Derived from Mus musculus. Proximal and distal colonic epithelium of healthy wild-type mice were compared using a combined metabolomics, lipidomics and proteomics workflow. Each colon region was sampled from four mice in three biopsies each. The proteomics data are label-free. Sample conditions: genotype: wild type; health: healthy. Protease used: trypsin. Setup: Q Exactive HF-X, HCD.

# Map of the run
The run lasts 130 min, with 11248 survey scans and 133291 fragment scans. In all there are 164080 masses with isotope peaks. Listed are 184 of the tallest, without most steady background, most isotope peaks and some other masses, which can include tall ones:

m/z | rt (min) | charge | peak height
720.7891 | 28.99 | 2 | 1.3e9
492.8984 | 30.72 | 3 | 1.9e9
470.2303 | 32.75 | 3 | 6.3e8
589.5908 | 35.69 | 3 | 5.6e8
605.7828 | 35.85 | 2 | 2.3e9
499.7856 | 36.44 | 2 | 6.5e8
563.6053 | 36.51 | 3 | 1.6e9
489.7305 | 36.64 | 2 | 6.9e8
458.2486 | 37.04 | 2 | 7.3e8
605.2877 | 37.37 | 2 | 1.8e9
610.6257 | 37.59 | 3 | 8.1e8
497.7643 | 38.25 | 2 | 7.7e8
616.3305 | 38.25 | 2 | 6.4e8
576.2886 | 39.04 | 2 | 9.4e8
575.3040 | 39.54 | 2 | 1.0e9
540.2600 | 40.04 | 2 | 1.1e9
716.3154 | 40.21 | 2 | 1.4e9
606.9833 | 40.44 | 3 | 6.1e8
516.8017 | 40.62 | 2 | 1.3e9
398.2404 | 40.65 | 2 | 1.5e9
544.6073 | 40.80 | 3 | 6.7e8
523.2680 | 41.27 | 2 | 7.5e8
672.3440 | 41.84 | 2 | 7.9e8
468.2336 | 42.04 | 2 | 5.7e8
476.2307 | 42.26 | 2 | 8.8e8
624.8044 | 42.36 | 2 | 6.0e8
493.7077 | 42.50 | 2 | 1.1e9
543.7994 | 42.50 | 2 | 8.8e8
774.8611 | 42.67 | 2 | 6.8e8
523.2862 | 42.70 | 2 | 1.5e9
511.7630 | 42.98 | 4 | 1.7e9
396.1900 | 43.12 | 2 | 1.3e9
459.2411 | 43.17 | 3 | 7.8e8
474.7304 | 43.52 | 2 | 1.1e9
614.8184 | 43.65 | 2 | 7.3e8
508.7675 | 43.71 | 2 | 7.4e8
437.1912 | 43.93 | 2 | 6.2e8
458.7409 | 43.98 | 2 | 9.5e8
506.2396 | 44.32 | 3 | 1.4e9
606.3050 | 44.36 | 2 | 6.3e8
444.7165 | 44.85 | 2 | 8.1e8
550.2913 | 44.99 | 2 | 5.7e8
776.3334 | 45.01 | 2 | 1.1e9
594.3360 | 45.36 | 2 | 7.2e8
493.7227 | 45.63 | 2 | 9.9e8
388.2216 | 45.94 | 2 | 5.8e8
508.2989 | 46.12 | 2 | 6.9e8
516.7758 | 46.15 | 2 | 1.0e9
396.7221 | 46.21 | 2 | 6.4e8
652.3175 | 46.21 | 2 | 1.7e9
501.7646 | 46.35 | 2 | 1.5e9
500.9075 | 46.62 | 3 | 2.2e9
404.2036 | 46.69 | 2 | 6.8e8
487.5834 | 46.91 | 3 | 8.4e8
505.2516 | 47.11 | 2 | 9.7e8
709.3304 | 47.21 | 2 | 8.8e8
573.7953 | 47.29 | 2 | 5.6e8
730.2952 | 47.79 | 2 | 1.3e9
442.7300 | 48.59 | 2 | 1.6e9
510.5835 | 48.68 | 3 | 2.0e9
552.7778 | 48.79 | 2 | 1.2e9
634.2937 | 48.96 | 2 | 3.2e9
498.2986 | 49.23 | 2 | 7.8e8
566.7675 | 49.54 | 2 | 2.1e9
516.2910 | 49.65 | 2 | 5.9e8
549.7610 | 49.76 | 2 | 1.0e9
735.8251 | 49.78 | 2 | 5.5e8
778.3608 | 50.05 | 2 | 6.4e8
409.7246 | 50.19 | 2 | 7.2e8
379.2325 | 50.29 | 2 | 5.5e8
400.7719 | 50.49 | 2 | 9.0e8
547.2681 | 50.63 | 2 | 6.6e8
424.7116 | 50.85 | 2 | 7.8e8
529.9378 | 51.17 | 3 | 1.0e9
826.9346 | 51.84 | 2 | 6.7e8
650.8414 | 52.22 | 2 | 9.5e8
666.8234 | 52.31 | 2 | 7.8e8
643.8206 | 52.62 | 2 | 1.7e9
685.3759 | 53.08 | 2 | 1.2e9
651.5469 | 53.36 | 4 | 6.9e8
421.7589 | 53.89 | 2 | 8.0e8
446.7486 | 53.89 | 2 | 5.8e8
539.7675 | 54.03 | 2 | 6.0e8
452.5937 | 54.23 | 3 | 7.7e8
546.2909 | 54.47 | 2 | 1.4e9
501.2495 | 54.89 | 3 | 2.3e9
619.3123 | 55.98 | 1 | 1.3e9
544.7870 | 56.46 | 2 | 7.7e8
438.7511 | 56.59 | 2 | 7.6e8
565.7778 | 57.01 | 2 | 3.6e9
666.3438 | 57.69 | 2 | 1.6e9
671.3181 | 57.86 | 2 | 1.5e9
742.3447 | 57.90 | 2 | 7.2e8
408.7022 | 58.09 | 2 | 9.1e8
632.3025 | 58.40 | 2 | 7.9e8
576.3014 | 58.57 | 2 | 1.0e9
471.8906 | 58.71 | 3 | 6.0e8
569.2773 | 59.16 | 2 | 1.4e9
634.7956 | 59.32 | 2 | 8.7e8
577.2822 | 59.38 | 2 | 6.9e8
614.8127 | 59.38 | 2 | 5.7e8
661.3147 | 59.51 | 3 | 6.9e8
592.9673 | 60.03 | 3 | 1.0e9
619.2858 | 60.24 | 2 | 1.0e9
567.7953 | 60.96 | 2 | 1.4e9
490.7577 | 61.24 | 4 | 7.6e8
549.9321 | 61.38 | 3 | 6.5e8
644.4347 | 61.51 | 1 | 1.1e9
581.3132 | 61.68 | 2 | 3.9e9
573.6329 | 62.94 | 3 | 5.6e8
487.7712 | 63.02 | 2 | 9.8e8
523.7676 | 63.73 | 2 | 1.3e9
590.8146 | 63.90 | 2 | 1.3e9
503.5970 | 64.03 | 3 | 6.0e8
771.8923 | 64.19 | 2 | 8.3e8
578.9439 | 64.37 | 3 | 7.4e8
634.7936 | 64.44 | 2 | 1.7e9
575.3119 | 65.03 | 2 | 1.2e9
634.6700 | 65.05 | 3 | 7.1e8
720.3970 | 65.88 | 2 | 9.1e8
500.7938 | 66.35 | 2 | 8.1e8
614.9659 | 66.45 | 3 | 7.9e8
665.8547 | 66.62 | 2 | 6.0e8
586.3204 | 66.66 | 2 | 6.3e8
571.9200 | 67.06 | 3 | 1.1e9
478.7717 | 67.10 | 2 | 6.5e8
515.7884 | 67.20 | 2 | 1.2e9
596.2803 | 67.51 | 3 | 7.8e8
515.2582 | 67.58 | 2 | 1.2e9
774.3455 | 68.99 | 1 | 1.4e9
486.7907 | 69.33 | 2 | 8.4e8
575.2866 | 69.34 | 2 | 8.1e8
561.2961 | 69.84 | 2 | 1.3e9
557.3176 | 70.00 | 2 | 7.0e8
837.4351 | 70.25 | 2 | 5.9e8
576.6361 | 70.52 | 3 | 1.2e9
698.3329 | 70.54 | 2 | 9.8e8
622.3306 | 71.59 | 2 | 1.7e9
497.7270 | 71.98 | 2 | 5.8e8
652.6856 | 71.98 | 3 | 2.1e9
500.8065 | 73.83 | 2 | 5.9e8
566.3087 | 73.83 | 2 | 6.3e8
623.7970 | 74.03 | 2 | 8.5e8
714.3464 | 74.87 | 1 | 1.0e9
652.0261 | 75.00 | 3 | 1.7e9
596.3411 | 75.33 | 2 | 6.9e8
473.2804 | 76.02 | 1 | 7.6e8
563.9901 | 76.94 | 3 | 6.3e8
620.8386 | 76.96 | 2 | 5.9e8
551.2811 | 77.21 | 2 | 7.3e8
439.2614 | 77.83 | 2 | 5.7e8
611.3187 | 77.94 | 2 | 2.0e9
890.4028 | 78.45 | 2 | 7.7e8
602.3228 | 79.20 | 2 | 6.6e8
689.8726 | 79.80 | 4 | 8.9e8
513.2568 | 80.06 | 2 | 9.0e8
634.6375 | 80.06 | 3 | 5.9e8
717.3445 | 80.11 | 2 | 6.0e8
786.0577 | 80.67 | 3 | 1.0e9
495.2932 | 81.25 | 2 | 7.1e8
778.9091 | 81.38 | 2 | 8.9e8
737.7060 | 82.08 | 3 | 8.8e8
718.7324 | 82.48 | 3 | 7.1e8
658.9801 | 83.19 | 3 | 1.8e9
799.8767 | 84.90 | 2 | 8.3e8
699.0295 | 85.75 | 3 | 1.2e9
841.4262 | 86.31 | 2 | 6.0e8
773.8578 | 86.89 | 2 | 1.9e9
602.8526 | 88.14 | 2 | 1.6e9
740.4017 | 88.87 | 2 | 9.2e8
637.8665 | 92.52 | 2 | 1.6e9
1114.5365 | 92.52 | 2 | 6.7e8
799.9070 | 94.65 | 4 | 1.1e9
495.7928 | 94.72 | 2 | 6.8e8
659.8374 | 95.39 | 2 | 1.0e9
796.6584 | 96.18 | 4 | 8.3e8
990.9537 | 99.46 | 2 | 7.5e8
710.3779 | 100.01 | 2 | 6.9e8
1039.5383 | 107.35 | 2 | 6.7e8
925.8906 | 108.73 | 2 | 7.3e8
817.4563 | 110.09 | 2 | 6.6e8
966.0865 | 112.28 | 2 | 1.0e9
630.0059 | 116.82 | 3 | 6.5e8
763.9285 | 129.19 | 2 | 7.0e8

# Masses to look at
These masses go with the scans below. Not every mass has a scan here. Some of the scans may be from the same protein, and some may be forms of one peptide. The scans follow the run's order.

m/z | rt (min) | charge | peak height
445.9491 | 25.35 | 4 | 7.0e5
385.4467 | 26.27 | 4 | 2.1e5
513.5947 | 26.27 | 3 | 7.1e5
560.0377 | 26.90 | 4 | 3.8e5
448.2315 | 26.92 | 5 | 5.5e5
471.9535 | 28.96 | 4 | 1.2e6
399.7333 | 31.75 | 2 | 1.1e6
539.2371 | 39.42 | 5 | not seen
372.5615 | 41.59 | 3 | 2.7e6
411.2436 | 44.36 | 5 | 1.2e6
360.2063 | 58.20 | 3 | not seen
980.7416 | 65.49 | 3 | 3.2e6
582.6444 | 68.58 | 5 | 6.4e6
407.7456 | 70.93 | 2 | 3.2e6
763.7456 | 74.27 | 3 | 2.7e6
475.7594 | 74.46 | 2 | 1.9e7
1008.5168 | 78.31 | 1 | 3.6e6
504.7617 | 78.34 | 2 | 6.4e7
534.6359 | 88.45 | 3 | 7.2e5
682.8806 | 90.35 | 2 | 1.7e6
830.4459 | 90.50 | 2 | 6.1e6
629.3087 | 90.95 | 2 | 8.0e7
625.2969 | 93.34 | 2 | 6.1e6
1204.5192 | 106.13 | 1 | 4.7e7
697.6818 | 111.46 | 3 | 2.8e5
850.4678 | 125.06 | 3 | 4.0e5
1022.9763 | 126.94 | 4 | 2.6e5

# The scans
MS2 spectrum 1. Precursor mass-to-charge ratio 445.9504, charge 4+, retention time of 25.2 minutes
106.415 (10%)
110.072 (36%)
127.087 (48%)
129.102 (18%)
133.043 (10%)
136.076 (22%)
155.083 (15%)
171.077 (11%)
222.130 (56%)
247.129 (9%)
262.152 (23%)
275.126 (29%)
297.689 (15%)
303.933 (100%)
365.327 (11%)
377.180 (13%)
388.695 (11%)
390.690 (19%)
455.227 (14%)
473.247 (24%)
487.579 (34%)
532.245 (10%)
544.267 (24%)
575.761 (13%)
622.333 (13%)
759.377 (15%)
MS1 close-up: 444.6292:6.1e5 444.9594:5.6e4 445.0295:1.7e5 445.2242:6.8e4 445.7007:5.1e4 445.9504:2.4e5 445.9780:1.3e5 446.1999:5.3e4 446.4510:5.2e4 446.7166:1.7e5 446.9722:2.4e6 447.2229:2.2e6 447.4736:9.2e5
Peak assignments: 622.333 = y5, 532.245 = y9++, 575.761 = y10++, 275.126 = b2, 247.129 = a2, 110.072 = H immonium, 133.043 = C(cam) immonium
Best hit: HHPVC[Carbamidomethyl]SGSC[Carbamidomethyl]HATQFR
Chance of being right: 90%

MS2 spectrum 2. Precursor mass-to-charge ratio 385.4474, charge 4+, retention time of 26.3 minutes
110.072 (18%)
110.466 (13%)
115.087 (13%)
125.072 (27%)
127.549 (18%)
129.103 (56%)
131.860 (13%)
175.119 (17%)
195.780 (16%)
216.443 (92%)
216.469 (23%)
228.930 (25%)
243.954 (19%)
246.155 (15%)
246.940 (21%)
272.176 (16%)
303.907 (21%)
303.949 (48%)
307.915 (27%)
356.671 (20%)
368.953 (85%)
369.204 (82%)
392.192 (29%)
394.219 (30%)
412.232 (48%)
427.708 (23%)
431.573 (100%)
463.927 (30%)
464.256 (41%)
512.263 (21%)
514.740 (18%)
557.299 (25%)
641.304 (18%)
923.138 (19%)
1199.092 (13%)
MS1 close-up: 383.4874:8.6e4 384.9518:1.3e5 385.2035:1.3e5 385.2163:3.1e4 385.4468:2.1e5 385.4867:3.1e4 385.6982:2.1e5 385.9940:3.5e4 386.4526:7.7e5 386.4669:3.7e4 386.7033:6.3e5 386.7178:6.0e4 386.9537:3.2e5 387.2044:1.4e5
Peak assignments: 175.119 = y1, 246.155 = y2, 512.263 = y4, 641.304 = y5, 356.671 = y6++, 392.192 = y7++, 427.708 = y8++, 514.740 = y10++, 412.232 = b4, 394.219 = b4-H2O, 110.072 = H immonium
Best hit: RPASVSSAAAEHEAR
Chance of being right: 99%

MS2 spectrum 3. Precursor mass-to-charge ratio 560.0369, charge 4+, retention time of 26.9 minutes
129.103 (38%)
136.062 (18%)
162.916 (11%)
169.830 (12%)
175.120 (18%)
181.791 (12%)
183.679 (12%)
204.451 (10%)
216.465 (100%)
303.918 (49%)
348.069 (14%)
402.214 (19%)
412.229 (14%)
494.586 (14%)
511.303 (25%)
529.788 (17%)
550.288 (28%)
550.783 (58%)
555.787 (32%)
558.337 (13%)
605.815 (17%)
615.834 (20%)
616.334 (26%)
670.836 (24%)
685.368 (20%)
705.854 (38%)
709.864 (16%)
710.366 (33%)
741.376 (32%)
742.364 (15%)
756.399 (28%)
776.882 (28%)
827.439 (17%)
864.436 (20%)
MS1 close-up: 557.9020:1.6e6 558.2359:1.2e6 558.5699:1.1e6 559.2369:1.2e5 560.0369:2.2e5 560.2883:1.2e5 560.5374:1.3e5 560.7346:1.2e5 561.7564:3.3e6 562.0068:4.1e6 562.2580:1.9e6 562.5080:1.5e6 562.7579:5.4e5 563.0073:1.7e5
Relative to scan 2, this peptide measures about 698.36 Da heavier. Shared peaks include that scan's b4. Shifted by that mass, divided by the ion's charge: that scan's y6++ to 705.854 (y12++ here), y7++ to 741.376 (y13++ here), y8++ to 776.882 (y14++ here).
Peak assignments: 605.815 = y10++, 705.854 = y12++, 741.376 = y13++, 494.586 = y13+++, 776.882 = y14++, 412.229 = b4, 511.303 = b5, 685.368 = b7, 756.399 = b8, 827.439 = b9, 129.103 = y1-H2O, 555.787 = parent-NH3++++
Best hit: RPASVSSAAAEHEAREPSKEK
Chance of being right: 90%

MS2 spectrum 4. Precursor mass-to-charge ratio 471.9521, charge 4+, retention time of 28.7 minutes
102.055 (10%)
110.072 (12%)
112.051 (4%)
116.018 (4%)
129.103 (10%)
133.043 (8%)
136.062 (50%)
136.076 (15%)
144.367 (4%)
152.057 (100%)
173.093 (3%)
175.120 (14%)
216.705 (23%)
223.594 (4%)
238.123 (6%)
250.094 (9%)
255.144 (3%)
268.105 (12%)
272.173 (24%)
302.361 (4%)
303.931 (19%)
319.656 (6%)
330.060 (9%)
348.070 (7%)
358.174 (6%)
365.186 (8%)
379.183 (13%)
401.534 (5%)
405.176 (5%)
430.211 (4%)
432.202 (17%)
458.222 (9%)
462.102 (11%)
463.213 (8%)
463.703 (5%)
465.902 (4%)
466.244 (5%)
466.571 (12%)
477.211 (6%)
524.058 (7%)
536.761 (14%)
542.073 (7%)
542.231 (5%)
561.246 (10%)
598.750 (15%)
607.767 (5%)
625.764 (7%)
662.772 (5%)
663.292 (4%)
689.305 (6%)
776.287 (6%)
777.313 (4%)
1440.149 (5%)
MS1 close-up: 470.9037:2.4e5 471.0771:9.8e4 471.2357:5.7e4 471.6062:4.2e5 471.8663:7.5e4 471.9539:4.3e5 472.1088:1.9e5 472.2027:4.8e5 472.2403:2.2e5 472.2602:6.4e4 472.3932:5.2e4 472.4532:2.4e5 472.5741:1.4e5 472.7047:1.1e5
Peak assignments: 175.120 = y1, 272.173 = y2, 432.202 = y3, 561.246 = y4, 689.305 = y5, 223.594 = b3++, 477.211 = b7++, 598.750 = b9++, 662.772 = b10++, 255.144 = y2-NH3, 319.656 = b5-H2O++, 133.043 = a1, 102.055 = E immonium, 110.072 = H immonium
Best hit: C[Carbamidomethyl]ERLPC[Carbamidomethyl]HENQEC[Carbamidomethyl]PR
Chance of being right: 99%

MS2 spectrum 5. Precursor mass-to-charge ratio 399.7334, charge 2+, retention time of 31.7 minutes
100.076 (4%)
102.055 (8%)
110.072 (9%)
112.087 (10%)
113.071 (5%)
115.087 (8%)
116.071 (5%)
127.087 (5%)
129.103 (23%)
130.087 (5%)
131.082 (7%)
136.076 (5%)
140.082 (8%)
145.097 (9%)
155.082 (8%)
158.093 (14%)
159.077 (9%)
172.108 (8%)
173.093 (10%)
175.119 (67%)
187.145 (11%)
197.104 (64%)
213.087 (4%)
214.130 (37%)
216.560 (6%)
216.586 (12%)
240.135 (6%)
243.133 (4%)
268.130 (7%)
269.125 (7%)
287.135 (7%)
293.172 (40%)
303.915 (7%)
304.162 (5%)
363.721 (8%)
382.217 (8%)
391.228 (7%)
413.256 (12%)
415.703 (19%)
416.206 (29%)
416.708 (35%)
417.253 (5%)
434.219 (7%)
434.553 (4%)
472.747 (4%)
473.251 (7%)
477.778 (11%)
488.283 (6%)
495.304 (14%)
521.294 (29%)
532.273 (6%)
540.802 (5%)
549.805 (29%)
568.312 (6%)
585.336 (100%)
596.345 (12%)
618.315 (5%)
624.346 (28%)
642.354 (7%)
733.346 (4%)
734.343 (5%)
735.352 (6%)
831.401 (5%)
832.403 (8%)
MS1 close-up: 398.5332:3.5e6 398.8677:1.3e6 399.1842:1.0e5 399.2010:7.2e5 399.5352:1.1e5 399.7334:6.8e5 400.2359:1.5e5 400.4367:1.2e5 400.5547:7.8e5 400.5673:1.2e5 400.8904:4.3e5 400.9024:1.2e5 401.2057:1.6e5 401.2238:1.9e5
Peak assignments: 175.119 = y1, 304.162 = y2, 488.283 = y4, 585.336 = y5, 293.172 = y5++, 642.354 = y6, 214.130 = b2, 382.217 = b4, 495.304 = b5, 624.346 = b6, 158.093 = y1-NH3, 287.135 = y2-NH3, 568.312 = y5-NH3, 197.104 = b2-NH3, 127.087 = GP-CO internal, 155.082 = GP internal, 243.133 = LE internal, 102.055 = E immonium, 112.087 = R-NH3 immonium
Best hit: RGPALER
Chance of being right: 45%
Also possible: RGPAELR, probability 25%; something else, probability 30%

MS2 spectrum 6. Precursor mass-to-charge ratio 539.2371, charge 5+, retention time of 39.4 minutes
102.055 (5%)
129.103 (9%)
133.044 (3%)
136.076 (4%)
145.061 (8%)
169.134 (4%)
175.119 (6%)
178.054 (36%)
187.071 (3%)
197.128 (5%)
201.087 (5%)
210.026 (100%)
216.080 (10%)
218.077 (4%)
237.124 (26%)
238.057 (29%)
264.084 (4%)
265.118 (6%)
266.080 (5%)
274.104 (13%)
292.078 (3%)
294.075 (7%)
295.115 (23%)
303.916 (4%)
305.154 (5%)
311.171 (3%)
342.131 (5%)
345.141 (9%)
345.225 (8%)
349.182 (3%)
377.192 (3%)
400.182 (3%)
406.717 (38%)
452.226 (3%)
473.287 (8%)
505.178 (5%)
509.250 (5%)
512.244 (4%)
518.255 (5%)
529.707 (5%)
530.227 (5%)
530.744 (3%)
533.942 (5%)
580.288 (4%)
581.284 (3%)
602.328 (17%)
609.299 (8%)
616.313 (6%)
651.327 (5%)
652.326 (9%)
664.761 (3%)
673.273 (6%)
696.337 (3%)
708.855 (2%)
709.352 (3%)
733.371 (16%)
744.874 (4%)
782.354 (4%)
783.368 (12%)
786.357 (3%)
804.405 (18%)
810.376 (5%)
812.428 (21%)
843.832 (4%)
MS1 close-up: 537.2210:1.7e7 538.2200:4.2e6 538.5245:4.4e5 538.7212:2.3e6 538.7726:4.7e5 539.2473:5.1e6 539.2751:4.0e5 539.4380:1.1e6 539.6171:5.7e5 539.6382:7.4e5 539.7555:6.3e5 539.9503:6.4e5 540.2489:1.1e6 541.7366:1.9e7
Peak assignments: 175.119 = y1, 349.182 = y3, 512.244 = y4, 609.299 = y5, 305.154 = y5++, 696.337 = y6, 810.376 = y7, 505.178 = b4, 673.273 = b11++, 843.832 = b14++, 664.761 = b11-NH3++, 102.055 = E immonium, 136.076 = Y immonium
Best hit: HHDDPEKEQDNPEDPVNSPYSSR
Chance of being right: 90%

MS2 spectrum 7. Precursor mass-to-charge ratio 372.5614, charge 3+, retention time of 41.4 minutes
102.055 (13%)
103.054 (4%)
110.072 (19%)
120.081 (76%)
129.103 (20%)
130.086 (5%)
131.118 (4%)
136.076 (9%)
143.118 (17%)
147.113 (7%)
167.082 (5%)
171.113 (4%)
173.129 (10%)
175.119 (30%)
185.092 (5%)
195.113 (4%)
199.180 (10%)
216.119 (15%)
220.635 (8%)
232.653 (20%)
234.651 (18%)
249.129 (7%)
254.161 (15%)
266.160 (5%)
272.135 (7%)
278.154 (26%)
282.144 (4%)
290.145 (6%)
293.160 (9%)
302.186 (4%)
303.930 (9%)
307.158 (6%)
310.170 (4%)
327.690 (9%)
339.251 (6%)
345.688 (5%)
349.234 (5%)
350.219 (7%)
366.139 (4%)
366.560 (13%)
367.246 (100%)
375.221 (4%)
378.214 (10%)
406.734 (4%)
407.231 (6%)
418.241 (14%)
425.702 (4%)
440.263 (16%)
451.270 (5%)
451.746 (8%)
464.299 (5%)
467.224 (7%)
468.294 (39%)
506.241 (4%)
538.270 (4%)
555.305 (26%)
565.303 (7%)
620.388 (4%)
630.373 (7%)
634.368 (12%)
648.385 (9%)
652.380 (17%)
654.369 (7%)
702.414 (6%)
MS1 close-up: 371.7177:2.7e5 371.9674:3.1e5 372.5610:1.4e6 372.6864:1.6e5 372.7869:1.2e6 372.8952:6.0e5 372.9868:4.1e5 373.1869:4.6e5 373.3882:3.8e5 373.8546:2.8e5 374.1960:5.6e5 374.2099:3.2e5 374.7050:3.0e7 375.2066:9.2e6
Peak assignments: 175.119 = y1, 468.294 = y4, 234.651 = y4++, 652.380 = y6, 375.221 = y7++, 254.161 = b2, 367.246 = b3, 464.299 = b4, 232.653 = b4++, 648.385 = b6, 451.270 = y4-NH3, 634.368 = y6-H2O, 349.234 = b3-H2O, 350.219 = b3-NH3, 630.373 = b6-H2O, 339.251 = a3, 620.388 = a6, 366.560 = parent-H2O+++, 167.082 = PS-H2O internal, 185.092 = PS internal, 195.113 = PP internal, 282.144 = PPS internal
Best hit: RPLPPSPPVR
Chance of being right: 99%

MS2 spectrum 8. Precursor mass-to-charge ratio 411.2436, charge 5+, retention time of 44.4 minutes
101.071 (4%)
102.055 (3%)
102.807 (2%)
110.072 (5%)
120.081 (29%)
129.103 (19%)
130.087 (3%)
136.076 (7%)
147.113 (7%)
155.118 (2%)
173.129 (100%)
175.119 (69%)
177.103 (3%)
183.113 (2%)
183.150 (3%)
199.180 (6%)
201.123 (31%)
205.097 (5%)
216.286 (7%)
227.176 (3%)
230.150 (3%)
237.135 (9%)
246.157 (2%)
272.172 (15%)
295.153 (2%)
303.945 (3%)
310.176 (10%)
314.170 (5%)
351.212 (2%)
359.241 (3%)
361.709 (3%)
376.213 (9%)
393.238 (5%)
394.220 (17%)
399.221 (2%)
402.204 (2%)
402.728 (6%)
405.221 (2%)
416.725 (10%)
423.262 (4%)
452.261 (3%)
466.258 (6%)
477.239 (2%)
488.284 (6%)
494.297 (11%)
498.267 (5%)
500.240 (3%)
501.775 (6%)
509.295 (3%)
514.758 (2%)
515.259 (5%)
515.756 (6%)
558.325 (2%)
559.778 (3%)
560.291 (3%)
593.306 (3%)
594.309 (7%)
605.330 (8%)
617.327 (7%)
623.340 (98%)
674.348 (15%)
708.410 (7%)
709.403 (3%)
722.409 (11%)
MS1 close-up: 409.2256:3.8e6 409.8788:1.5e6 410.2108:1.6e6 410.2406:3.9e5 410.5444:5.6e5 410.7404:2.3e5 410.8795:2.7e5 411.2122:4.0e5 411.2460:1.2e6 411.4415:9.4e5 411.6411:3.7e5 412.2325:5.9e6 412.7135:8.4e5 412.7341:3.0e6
Peak assignments: 175.119 = y1, 272.172 = y2, 498.267 = y4, 708.410 = y6, 452.261 = b4, 416.725 = b8++, 466.258 = b9++, 501.775 = b10++, 558.325 = b11++, 102.055 = E immonium, 110.072 = H immonium
Best hit: KVSHHSGVVALTKPIPEPR
Chance of being right: 90%
Likely also present: TVEALYK (2+), giving 147.113 = y1, 201.123 = b2, 310.176 = y2, 423.262 = y3, 494.297 = y4, 623.340 = y5, 722.409 = y6

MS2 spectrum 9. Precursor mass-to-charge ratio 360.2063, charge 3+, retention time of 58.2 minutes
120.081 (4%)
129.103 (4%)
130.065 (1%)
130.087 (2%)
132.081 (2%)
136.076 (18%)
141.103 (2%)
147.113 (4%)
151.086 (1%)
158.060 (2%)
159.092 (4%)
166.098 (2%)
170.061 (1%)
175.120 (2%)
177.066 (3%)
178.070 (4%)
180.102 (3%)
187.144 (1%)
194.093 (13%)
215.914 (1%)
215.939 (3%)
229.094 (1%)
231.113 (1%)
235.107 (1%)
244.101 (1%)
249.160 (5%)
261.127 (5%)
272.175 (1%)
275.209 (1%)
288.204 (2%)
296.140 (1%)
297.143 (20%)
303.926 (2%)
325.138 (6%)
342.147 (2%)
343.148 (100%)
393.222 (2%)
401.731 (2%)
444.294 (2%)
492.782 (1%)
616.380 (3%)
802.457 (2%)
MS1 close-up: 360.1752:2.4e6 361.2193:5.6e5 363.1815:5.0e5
Peak assignments: 147.113 = y1, 275.209 = y2, 616.380 = y5, 802.457 = y6, 401.731 = y6++, 129.103 = y1-H2O, 130.087 = y1-NH3, 393.222 = y6-NH3++, 249.160 = a2, 136.076 = Y immonium, 159.092 = W immonium
Best hit: YLWNNIKK
Chance of being right: 99%

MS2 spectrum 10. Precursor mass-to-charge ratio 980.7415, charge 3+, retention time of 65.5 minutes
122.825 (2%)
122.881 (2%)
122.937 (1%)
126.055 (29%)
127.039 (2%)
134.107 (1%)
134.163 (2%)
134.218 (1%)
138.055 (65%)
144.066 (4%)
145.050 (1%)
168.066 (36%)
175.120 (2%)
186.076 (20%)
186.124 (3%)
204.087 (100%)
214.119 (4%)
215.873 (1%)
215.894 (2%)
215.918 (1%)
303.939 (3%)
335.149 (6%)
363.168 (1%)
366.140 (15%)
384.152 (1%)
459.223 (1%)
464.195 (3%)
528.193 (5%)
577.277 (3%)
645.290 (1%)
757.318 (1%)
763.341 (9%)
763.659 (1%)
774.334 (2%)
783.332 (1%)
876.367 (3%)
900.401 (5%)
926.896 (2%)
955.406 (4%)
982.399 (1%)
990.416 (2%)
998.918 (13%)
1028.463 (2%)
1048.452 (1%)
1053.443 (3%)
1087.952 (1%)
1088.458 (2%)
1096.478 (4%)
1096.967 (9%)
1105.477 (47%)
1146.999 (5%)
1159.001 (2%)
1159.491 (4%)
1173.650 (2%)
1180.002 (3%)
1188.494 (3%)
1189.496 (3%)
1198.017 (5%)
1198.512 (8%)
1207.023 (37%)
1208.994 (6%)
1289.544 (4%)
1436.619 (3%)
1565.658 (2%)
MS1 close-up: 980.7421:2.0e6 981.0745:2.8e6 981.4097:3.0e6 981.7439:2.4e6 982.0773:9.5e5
Peak assignments: 175.120 = y1, 335.149 = y2, 464.195 = y3, 577.277 = y4, 763.341 = y6, 900.401 = y7, 1028.463 = y8, 1188.494 = y9, 1289.544 = y10, 1436.619 = y11, 1565.658 = y12, 783.332 = y12++, 876.367 = y13++, 926.896 = y14++, 955.406 = y15++, 998.918 = y16++, 1048.452 = y17++, 214.119 = b2, 459.223 = b5, 774.334 = b7, 990.416 = y16-NH3++, 757.318 = b7-NH3, 186.124 = a2, 138.055 = oxonium HexNAc fragment, 144.066 = oxonium HexNAc fragment, 168.066 = oxonium HexNAc-2H2O, 186.076 = oxonium HexNAc-H2O, 204.087 = oxonium HexNAc, 366.140 = oxonium HexHexNAc, 528.193 = oxonium Hex2HexNAc, 1105.477 = Y0++, 1207.023 = Y1++, 1189.496 = y9 iso1
Best hit: N[Glycan:HexNAc2Hex2]VSGTWEFTC[Carbamidomethyl]QHGELEC[Carbamidomethyl]R
Chance of being right: 90%

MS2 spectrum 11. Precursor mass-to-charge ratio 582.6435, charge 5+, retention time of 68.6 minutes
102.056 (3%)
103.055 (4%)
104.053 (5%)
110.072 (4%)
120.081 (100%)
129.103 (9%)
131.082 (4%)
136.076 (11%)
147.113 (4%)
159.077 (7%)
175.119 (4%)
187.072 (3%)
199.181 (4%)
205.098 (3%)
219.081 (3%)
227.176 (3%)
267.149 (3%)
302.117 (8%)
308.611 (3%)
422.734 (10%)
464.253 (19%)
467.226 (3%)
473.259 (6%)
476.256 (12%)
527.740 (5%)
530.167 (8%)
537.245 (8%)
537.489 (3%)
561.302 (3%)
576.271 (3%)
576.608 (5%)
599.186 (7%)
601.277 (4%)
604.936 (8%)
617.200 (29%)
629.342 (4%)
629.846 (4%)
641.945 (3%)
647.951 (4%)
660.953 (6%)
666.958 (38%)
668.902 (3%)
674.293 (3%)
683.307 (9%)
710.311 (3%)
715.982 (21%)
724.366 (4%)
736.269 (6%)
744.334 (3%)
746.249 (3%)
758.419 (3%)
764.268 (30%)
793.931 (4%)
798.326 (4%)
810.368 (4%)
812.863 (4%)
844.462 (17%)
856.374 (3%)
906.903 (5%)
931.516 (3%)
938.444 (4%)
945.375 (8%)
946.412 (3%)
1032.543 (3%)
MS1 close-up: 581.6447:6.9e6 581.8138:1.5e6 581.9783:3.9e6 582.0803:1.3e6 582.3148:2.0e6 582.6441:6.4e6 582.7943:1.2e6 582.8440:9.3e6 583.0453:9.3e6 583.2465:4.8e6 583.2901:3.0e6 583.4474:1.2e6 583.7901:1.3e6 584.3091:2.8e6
Peak assignments: 175.119 = y1, 467.226 = y3, 683.307 = y5, 798.326 = y6, 537.245 = y8++, 744.334 = y11++, 812.863 = y12++, 856.374 = y13++, 906.903 = y14++, 604.936 = y14+++, 647.951 = y15+++, 666.958 = y16+++, 715.982 = y17+++, 530.167 = b4, 617.200 = b5, 764.268 = b6, 599.186 = b5-H2O, 736.269 = a6, 159.077 = GE-CO internal, 187.072 = GE internal, 205.098 = FG internal, 102.056 = E immonium, 110.072 = H immonium, 120.081 = F immonium, 136.076 = Y immonium
Best hit: C[Pyro-carbamidomethyl]RDDSFFGETSHNYHKFDSEYER
Chance of being right: 70%
Also possible: something else, probability 30%

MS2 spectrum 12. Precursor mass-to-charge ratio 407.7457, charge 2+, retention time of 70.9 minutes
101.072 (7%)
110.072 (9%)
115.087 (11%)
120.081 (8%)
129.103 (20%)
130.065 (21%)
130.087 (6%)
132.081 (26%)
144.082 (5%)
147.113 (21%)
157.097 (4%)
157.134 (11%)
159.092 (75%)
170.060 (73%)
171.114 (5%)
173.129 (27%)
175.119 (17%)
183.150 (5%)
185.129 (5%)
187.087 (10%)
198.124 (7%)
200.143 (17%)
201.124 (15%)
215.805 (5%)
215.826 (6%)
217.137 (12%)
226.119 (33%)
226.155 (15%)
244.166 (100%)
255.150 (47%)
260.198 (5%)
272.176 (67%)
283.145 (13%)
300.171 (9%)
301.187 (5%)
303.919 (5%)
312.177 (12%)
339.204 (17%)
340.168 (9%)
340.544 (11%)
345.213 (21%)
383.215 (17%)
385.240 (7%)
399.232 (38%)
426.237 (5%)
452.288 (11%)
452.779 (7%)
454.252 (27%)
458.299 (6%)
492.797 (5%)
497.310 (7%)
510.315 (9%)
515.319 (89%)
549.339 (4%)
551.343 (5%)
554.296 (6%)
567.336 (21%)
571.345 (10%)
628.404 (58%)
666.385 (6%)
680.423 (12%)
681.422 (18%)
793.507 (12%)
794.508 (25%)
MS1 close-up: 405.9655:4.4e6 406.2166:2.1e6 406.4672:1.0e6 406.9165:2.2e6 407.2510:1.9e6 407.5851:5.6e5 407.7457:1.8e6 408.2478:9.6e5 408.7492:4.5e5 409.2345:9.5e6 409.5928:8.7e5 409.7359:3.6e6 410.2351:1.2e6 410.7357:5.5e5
Peak assignments: 147.113 = y1, 244.166 = y2, 345.213 = y3, 458.299 = y4, 515.319 = y5, 628.404 = y6, 300.171 = b2, 129.103 = y1-H2O, 130.087 = y1-NH3, 226.155 = y2-H2O, 497.310 = y5-H2O, 272.176 = a2, 399.232 = parent-NH3++, 171.114 = LG internal, 159.092 = W immonium
Best hit: WLGITPK
Chance of being right: 99%
Likely also present: ISPQLLLAAHR (3+), giving 175.119 = y1, 201.124 = b2, 312.177 = y2, 383.215 = y3, 426.237 = b4, 454.252 = y4, 567.336 = y5, 680.423 = y6, 793.507 = y7

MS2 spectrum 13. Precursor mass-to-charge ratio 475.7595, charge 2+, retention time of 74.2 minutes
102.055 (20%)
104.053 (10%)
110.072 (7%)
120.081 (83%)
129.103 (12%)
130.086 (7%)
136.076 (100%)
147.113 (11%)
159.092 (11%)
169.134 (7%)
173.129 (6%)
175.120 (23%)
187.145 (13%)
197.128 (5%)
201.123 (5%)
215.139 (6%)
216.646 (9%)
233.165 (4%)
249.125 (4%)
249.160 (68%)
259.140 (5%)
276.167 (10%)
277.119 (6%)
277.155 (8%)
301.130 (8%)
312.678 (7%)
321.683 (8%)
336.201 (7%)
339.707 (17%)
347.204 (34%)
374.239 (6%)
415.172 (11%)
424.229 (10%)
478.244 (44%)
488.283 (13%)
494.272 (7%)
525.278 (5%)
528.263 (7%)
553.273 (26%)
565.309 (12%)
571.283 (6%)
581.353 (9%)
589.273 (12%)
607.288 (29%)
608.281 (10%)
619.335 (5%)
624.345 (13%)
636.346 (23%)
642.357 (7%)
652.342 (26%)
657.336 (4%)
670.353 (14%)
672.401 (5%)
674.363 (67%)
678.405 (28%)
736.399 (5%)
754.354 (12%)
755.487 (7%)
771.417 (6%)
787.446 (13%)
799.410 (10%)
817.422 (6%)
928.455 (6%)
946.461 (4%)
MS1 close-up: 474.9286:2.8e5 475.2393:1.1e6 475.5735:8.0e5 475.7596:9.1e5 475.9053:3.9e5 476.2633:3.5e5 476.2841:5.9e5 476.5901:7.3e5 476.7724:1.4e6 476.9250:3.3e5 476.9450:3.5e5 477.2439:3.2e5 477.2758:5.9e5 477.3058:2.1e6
Compared with scan 9, the neutral mass is about 128.09 Da lighter. The peaks in common include scan 9's y1. Moved by the same mass: scan 9's y5 to 488.283 (y4 here), y6 to 674.363 (y5 here).
Peak assignments: 147.113 = y1, 374.239 = y3, 488.283 = y4, 674.363 = y5, 787.446 = y6, 277.155 = b2, 129.103 = y1-H2O, 130.086 = y1-NH3, 657.336 = y5-NH3, 249.160 = a2, 415.172 = WNN internal, 136.076 = Y immonium, 159.092 = W immonium
Best hit: YLWNNIK
Chance of being right: 99%
Likely also present: EGVREVFEMATR (3+), giving 175.120 = y1, 276.167 = y2, 347.204 = y3, 478.244 = y4, 571.283 = b5, 607.288 = y5, 670.353 = b6, 754.354 = y6, 817.422 = b7, 946.461 = b8

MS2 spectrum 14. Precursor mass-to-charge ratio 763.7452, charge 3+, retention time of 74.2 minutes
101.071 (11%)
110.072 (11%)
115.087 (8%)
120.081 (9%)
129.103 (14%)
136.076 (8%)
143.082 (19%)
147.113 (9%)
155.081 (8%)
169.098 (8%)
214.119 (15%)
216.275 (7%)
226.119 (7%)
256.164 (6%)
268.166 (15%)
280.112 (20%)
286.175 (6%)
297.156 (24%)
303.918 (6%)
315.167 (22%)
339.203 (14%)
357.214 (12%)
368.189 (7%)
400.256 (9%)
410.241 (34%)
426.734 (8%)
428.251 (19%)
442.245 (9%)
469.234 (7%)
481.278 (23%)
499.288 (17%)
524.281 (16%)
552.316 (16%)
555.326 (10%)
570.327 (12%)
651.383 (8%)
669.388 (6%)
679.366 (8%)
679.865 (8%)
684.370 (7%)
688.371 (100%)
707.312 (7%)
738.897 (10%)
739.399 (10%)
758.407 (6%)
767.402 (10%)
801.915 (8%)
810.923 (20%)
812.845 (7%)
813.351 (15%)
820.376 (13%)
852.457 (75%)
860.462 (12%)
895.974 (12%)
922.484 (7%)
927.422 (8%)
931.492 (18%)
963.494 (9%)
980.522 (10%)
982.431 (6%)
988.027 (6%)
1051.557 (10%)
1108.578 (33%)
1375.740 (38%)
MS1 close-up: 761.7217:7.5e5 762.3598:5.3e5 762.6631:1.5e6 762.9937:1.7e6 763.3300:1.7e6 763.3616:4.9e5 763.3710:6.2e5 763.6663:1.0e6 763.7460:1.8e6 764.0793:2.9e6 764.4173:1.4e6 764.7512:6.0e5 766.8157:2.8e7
Peak assignments: 147.113 = y1, 442.245 = y4, 555.326 = y5, 684.370 = y6, 852.457 = y8, 426.734 = y8++, 980.522 = y9, 1051.557 = y10, 1108.578 = y11, 1375.740 = y14, 688.371 = y14++, 738.897 = y15++, 767.402 = y16++, 810.923 = y17++, 860.462 = y18++, 895.974 = y19++, 931.492 = y20++, 988.027 = y21++, 143.082 = b2, 214.119 = b3, 315.167 = b4, 428.251 = b5, 499.288 = b6, 570.327 = b7, 669.388 = b8, 129.103 = y1-H2O, 368.189 = y3-NH3, 963.494 = y9-NH3, 679.366 = y14-H2O++, 679.865 = y14-NH3++, 758.407 = y16-H2O++, 801.915 = y17-H2O++, 922.484 = y20-H2O++, 297.156 = b4-H2O, 410.241 = b5-H2O, 481.278 = b6-H2O, 552.316 = b7-H2O, 651.383 = b8-H2O, 115.087 = a2, 400.256 = a5, 155.081 = PG internal, 169.098 = PA internal, 226.119 = QP internal, 256.164 = LAA internal, 268.166 = PGL internal, 286.175 = ATL internal, 357.214 = AATL internal, 524.281 = PGLGAQ internal, 101.071 = Q immonium, 110.072 = H immonium, 739.399 = y15++ iso1
Best hit: AAATLAAVSGTPGLGAQPAELGTHK
Chance of being right: 99%

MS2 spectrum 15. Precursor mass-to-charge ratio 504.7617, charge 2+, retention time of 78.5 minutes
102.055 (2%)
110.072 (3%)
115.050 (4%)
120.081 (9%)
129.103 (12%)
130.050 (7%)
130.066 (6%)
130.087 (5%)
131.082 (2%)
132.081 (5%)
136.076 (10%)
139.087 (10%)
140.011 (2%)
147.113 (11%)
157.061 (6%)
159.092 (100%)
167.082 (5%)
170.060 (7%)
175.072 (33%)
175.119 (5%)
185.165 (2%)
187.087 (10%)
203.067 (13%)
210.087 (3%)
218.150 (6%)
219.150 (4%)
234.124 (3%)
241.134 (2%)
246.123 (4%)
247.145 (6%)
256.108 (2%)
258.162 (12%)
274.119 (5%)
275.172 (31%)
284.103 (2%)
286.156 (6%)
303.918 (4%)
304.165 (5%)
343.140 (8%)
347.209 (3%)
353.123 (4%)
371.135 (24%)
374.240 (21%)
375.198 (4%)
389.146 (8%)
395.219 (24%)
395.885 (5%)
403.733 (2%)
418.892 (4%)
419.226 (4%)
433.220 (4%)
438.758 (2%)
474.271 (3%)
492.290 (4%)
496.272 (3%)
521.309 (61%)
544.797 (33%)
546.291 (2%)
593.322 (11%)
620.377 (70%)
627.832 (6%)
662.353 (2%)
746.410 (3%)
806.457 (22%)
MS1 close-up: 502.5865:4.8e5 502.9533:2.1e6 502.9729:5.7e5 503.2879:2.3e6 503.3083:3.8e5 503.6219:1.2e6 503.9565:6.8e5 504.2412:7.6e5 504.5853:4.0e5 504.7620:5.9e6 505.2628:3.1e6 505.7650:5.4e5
Peak assignments: 147.113 = y1, 218.150 = y2, 275.172 = y3, 374.240 = y4, 521.309 = y5, 620.377 = y6, 806.457 = y7, 403.733 = y7++, 203.067 = b2, 389.146 = b3, 129.103 = y1-H2O, 130.087 = y1-NH3, 395.219 = y7-NH3++, 371.135 = b3-H2O, 175.072 = a2, 219.150 = VF-CO internal, 246.123 = SW-CO internal, 247.145 = VF internal, 256.108 = SW-H2O internal, 258.162 = WV-CO internal, 274.119 = SW internal, 286.156 = WV internal, 304.165 = FVG internal, 120.081 = F immonium, 159.092 = W immonium
Best hit: DSWVFVGAK
Chance of being right: 99%

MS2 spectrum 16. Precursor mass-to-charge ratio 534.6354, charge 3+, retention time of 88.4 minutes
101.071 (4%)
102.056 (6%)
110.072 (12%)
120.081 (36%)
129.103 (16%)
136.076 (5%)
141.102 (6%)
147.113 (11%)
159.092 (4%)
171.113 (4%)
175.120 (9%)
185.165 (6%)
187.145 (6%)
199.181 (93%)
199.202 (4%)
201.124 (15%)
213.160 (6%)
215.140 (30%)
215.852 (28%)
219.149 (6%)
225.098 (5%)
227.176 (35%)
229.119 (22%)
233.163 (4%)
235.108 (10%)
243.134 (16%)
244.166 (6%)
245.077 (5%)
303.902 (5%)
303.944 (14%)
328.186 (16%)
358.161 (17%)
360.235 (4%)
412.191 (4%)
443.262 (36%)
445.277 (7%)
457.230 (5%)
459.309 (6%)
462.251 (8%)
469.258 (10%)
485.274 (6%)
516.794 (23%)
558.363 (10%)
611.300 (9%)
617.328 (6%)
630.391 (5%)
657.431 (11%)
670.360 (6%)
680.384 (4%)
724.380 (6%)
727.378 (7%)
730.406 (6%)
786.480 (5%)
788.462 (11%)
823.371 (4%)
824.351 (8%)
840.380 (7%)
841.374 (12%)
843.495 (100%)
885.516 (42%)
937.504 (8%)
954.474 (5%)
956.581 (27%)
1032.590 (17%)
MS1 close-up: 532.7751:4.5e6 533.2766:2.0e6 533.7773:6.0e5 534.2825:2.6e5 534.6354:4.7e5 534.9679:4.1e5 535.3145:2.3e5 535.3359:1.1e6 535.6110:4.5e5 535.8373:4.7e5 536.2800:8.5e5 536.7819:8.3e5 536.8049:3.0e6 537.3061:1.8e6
Peak assignments: 175.120 = y1, 360.235 = y3, 459.309 = y4, 788.462 = y7, 885.516 = y8, 443.262 = y8++, 1032.590 = y9, 516.794 = y9++, 680.384 = y12++, 243.134 = b2, 358.161 = b3, 215.140 = a2, 328.186 = DLV internal, 457.230 = EDLV internal, 102.056 = E immonium, 120.081 = F immonium
Best hit: LEDLVFPSEIVGKR
Chance of being right: 99%

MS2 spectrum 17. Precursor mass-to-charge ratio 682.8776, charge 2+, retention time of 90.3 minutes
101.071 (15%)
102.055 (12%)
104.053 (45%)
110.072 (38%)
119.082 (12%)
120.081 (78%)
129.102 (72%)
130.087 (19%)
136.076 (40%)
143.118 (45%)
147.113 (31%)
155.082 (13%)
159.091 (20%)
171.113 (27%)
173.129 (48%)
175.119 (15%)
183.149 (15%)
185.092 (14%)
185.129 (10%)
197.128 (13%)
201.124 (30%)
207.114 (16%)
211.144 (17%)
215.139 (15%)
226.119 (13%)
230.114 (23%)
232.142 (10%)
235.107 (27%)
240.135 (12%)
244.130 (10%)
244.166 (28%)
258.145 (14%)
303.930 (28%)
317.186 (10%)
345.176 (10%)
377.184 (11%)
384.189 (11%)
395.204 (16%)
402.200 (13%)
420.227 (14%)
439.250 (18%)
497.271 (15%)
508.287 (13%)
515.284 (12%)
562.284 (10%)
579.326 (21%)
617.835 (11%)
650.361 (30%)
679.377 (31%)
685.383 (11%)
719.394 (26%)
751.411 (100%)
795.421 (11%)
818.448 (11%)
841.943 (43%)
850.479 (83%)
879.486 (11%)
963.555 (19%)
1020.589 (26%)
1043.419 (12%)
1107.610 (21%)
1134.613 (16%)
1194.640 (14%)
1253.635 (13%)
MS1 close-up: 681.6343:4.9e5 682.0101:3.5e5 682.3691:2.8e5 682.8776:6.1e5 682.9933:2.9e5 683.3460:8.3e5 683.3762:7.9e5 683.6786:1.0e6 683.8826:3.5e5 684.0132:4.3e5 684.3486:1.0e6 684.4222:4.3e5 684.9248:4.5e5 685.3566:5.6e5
Peak assignments: 175.119 = y1, 232.142 = y2, 395.204 = y3, 508.287 = y4, 579.326 = y5, 650.361 = y6, 751.411 = y7, 850.479 = y8, 963.555 = y9, 1020.589 = y10, 1107.610 = y11, 1194.640 = y12, 171.113 = b2, 258.145 = b3, 345.176 = b4, 402.200 = b5, 515.284 = b6, 240.135 = b3-H2O, 384.189 = b5-H2O, 497.271 = b6-H2O, 143.118 = a2, 226.119 = TAA-H2O internal, 244.130 = TAA internal, 136.076 = Y immonium
Best hit: GLSSGLVTAALYGR
Chance of being right: 90%

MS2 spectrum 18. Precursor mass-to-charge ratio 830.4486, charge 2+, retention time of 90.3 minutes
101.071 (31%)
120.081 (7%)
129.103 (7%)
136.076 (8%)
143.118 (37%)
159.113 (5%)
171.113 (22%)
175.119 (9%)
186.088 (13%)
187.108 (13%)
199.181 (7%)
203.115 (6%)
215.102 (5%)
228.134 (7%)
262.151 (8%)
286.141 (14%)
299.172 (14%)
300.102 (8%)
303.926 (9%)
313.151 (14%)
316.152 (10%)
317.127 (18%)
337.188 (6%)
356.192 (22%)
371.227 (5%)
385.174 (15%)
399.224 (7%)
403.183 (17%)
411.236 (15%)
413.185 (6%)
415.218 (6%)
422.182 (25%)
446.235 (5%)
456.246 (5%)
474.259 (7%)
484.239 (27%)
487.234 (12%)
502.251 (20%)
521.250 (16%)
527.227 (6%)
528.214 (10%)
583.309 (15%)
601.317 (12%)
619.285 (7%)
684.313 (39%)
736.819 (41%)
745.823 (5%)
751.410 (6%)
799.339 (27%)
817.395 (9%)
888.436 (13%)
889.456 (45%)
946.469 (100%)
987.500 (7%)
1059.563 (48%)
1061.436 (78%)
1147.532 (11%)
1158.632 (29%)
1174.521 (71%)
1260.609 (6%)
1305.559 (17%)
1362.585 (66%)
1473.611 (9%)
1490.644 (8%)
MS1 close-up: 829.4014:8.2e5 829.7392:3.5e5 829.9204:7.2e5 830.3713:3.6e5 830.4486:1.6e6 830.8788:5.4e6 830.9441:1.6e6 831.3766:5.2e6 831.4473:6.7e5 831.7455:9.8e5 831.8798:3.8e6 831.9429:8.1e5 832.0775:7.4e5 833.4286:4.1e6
Peak assignments: 175.119 = y1, 889.456 = y8, 946.469 = y9, 1059.563 = y10, 1158.632 = y11, 187.108 = b2, 403.183 = b4, 502.251 = b5, 601.317 = b6, 385.174 = b4-H2O, 484.239 = b5-H2O, 583.309 = b6-H2O, 159.113 = a2, 474.259 = a5, 316.152 = VTD internal, 415.218 = VTDV internal
Best hit: SVTDVVIGPLC[Carbamidomethyl]TSVGR
Chance of being right: 90%
Likely also present: AVQGMLDFDYVC[Carbamidomethyl]SR (2+), giving 171.113 = b2, 262.151 = y2, 299.172 = b3, 356.192 = b4, 422.182 = y3, 487.234 = b5, 521.250 = y4, 684.313 = y5, 799.339 = y6, 1061.436 = y8, 1174.521 = y9, 1305.559 = y10, 1362.585 = y11, 1490.644 = y12

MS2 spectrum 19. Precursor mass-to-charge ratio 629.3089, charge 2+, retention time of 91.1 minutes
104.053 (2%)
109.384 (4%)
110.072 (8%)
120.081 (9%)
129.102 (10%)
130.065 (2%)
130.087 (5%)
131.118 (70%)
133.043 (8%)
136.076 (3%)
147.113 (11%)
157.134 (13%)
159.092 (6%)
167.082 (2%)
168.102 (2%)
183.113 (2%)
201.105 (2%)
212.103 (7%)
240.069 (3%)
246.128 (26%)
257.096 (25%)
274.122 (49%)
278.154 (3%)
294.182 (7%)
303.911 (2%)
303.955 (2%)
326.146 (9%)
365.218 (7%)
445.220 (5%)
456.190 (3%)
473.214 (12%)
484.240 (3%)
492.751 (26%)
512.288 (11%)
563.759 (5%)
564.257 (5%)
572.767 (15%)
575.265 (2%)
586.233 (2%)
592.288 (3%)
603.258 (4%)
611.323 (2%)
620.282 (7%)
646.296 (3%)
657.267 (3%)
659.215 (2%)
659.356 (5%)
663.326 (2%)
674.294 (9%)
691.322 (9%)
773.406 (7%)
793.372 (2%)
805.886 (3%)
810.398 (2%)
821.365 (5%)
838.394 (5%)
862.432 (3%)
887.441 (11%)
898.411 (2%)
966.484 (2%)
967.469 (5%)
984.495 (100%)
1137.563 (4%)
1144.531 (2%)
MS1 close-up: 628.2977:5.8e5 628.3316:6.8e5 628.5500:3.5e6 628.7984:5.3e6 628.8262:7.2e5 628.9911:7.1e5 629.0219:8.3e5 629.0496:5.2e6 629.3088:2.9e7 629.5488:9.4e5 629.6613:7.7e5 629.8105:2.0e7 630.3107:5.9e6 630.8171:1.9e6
Peak assignments: 147.113 = y1, 294.182 = y2, 365.218 = y3, 512.288 = y4, 659.356 = y5, 773.406 = y6, 887.441 = y7, 984.495 = y8, 492.751 = y8++, 1144.531 = y9, 572.767 = y9++, 274.122 = b2, 129.102 = y1-H2O, 130.087 = y1-NH3, 967.469 = y8-NH3, 484.240 = y8-NH3++, 564.257 = y9-NH3++, 246.128 = a2, 212.103 = PN internal, 326.146 = PNN internal, 473.214 = PNNF internal, 620.282 = PNNFF internal, 691.322 = PNNFFA internal, 120.081 = F immonium, 133.043 = C(cam) immonium
Best hit: IC[Carbamidomethyl]PNNFFAFK
Chance of being right: 99%

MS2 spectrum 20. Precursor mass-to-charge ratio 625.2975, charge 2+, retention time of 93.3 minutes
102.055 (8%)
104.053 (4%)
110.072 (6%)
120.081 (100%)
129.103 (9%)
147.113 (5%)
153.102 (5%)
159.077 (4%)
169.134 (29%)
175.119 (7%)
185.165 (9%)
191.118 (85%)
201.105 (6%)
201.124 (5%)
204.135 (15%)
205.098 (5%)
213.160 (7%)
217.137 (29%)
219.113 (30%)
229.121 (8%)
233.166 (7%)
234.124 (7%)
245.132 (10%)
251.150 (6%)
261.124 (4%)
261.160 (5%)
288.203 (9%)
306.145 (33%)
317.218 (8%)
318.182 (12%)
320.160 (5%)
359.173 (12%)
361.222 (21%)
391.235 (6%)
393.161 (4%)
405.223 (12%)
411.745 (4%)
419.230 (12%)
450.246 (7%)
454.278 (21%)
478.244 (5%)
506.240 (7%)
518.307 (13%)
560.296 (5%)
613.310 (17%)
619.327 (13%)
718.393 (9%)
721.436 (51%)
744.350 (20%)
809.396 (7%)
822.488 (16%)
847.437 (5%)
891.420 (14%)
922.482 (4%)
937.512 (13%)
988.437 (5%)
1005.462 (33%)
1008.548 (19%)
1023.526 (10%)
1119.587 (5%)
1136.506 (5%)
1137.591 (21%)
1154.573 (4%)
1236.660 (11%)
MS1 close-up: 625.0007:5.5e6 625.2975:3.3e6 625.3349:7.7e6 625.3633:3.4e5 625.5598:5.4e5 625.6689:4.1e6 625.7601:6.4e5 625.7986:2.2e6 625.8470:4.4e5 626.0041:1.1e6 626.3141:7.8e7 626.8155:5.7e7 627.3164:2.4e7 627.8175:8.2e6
Peak assignments: 175.119 = y1, 450.246 = y3, 613.310 = y4, 744.350 = y5, 891.420 = y6, 1005.462 = y7, 1136.506 = y8, 245.132 = b2, 359.173 = b3, 506.240 = b4, 988.437 = y7-NH3, 217.137 = a2, 393.161 = MNF internal, 104.053 = M immonium, 120.081 = F immonium
Best hit: LMNFMYFQR
Chance of being right: 99%
Likely also present: AFTGFIVEADTPGIHIGK (3+), giving 147.113 = y1, 204.135 = y2, 219.113 = b2, 317.218 = y3, 320.160 = b3, 454.278 = y4, 721.436 = y7, 822.488 = y8, 937.512 = y9, 1008.548 = y10, 1137.591 = y11, 1236.660 = y12

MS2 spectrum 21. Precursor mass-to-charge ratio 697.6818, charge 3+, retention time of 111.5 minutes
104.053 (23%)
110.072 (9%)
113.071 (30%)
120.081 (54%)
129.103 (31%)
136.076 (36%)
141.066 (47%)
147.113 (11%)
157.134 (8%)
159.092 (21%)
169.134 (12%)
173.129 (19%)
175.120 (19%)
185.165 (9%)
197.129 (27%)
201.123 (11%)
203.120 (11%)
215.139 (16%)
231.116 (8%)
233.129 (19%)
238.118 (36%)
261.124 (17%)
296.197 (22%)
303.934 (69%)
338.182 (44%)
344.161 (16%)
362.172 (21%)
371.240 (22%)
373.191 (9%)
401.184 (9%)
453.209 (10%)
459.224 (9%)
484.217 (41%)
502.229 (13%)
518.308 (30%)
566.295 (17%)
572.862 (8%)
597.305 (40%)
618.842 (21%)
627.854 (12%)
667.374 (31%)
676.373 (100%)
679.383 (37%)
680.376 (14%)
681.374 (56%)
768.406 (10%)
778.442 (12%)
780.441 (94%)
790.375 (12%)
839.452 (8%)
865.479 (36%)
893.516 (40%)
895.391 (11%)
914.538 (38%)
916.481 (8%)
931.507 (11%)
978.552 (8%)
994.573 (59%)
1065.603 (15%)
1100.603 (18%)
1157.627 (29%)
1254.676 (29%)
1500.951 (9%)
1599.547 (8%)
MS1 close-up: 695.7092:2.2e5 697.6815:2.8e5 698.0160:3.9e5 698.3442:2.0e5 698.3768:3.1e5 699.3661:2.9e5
Peak assignments: 175.120 = y1, 338.182 = y2, 453.209 = y3, 566.295 = y4, 679.383 = y5, 778.442 = y6, 865.479 = y7, 978.552 = y8, 1065.603 = y9, 895.391 = b8, 104.053 = M immonium, 120.081 = F immonium, 136.076 = Y immonium
Best hit: SGKFDC[Carbamidomethyl]SIMSLSVLLDYR
Chance of being right: 99%

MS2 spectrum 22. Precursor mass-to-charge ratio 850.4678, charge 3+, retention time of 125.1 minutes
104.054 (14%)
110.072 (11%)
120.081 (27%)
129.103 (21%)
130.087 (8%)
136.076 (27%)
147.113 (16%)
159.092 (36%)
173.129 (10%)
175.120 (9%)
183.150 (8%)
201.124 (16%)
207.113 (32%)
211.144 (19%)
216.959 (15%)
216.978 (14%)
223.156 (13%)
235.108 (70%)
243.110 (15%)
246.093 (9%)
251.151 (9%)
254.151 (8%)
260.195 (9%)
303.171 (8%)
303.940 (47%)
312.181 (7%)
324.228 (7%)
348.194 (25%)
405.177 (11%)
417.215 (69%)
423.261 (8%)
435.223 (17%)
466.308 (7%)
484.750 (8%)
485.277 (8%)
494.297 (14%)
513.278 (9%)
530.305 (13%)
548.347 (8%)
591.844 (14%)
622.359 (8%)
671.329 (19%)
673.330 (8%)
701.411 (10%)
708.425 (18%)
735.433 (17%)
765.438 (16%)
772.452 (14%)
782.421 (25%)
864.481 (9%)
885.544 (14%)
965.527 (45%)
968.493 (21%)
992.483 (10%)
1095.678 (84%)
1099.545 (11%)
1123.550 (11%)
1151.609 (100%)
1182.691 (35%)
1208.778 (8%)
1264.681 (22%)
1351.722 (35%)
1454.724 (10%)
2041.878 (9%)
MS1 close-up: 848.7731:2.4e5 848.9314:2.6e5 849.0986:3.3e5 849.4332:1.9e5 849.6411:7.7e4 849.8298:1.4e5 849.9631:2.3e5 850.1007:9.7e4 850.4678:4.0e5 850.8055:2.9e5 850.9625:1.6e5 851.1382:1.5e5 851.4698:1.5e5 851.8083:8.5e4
Peak assignments: 147.113 = y1, 701.411 = y6, 772.452 = y7, 885.544 = y8, 1095.678 = y10, 548.347 = y10++, 1208.778 = y11, 251.151 = b2, 513.278 = b4, 782.421 = b7, 968.493 = b8, 484.750 = b8++, 1099.545 = b9, 671.329 = b11++, 1454.724 = b12, 129.103 = y1-H2O, 130.087 = y1-NH3, 223.156 = a2, 324.228 = LPL internal, 104.054 = M immonium, 110.072 = H immonium, 136.076 = Y immonium, 159.092 = W immonium
Best hit: HIVYPTAWMNQLPLLAAIEIQK
Chance of being right: 98%
Likely also present: AYLSIWTELQAYIK (2+), giving 235.108 = b2, 260.195 = y2, 348.194 = b3, 423.261 = y3, 435.223 = b4, 494.297 = y4, 622.359 = y5, 864.481 = y7, 965.527 = y8, 1151.609 = y9, 1351.722 = y11

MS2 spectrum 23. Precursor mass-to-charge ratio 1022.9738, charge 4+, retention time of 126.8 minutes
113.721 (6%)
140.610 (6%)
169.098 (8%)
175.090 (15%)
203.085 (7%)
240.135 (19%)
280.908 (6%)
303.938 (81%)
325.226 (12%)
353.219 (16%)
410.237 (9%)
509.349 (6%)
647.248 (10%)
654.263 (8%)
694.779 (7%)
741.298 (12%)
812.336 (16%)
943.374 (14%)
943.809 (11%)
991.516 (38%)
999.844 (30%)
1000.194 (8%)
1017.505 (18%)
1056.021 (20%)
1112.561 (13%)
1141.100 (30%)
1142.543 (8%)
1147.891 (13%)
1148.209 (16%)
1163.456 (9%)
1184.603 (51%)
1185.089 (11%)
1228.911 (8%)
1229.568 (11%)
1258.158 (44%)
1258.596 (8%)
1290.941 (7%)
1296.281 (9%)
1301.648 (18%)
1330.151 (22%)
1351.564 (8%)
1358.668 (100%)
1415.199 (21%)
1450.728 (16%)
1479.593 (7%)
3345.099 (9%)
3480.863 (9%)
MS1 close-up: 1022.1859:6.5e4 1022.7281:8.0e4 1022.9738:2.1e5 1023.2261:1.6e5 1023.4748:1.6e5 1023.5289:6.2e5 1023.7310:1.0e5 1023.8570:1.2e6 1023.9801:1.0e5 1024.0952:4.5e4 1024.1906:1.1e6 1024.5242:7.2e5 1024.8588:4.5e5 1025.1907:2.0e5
Peak assignments: 654.263 = y5, 741.298 = y6, 812.336 = y7, 943.374 = y8, 1163.456 = y10, 1479.593 = y13, 1147.891 = y30+++, 203.085 = b2, 647.248 = b7, 175.090 = a2
Best hit: MADSGGQPQLTQPGKLTEAFKYFLQGMGYMASSC[Carbamidomethyl]MTR selected as M+1
Chance of being right: 20%
Also possible: MADSGGQPQLTQ[Deamidated]PGKLTEAFKYFLQGMGYMASSC[Carbamidomethyl]MTR, probability 15%; MADSGGQPQ[Deamidated]LTQPGKLTEAFKYFLQGMGYMASSC[Carbamidomethyl]MTR, probability 15%; something else, probability 50%

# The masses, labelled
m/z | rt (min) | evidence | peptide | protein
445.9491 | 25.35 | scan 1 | HHPVC[Carbamidomethyl]SGSC[Carbamidomethyl]HATQFR | Spint1
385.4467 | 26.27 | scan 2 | RPASVSSAAAEHEAR | Irf2bp2
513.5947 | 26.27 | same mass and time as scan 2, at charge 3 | RPASVSSAAAEHEAR | Irf2bp2
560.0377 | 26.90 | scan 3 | RPASVSSAAAEHEAREPSKEK | Irf2bp2
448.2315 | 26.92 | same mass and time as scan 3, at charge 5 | RPASVSSAAAEHEAREPSKEK | Irf2bp2
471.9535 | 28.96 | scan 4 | C[Carbamidomethyl]ERLPC[Carbamidomethyl]HENQEC[Carbamidomethyl]PR | Fbln1
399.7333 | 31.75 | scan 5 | RGPALER (only a guess) | -
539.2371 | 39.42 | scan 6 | HHDDPEKEQDNPEDPVNSPYSSR | Slc37a2 (or a close relative)
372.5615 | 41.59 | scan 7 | RPLPPSPPVR | Ifi30
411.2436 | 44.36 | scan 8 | KVSHHSGVVALTKPIPEPR | Fbln1
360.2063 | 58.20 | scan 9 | YLWNNIKK | Capns1 (or a close relative)
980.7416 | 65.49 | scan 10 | N[Glycan:HexNAc2Hex2]VSGTWEFTC[Carbamidomethyl]QHGELEC[Carbamidomethyl]R | Ifi30
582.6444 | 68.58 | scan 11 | C[Pyro-carbamidomethyl]RDDSFFGETSHNYHKFDSEYER (uncertain) | Matr3, if the peptide is right
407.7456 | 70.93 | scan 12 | WLGITPK | Fam3d
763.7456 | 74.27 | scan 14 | AAATLAAVSGTPGLGAQPAELGTHK | Irf2bp2
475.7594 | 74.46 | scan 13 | YLWNNIK | Capns1 (or a close relative)
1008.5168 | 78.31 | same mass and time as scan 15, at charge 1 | DSWVFVGAK | Fam3d (or a close relative)
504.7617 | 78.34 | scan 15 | DSWVFVGAK | Fam3d (or a close relative)
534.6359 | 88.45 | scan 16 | LEDLVFPSEIVGKR | Rps7
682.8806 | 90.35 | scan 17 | GLSSGLVTAALYGR | Btd
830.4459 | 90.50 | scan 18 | SVTDVVIGPLC[Carbamidomethyl]TSVGR | Cav2
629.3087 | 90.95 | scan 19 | IC[Carbamidomethyl]PNNFFAFK | Fam3d
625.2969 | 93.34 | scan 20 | LMNFMYFQR | Cyfip1
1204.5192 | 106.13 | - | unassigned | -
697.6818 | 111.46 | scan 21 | SGKFDC[Carbamidomethyl]SIMSLSVLLDYR | Ccar1
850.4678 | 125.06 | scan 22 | HIVYPTAWMNQLPLLAAIEIQK | Btd
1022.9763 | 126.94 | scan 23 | MADSGGQPQLTQPGKLTEAFKYFLQGMGYMASSC[Carbamidomethyl]MTR selected as M+1 (only a guess) | Ndrg2, if the peptide is right

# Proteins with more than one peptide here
- Scans 2, 3 and 14: 3 peptides of Interferon regulatory factor 2-binding protein 2 (Irf2bp2, E9Q1P8). These scans cover residues 198-243 of its 570 residues.
- Scans 4 and 8: 2 peptides of Isoform C of Fibulin-1 (Fbln1, Q08879-2). These scans cover residues 570-583 and 636-654 of its 685 residues.
- Scans 7 and 10: 2 peptides of Gamma-interferon-inducible lysosomal thiol reductase (Ifi30, Q9ESY9). These scans cover residues 51-60 and 105-122 of its 248 residues.
- Scans 9 and 13: 2 peptides of Calpain small subunit 1 (Capns1, O88456). These scans cover residues 166-173 of its 268 residues. Each could also come from a close relative.
- Scans 12, 15 and 19: 3 peptides of Protein FAM3D (Fam3d, P97805). These scans cover residues 39-45, 59-68 and 176-184 of its 223 residues. 1 of the peptides could also come from a close relative.
- Scans 17 and 22: 2 peptides of Biotinidase (Btd, Q8CIF4). These scans cover residues 242-263 and 502-515 of its 520 residues.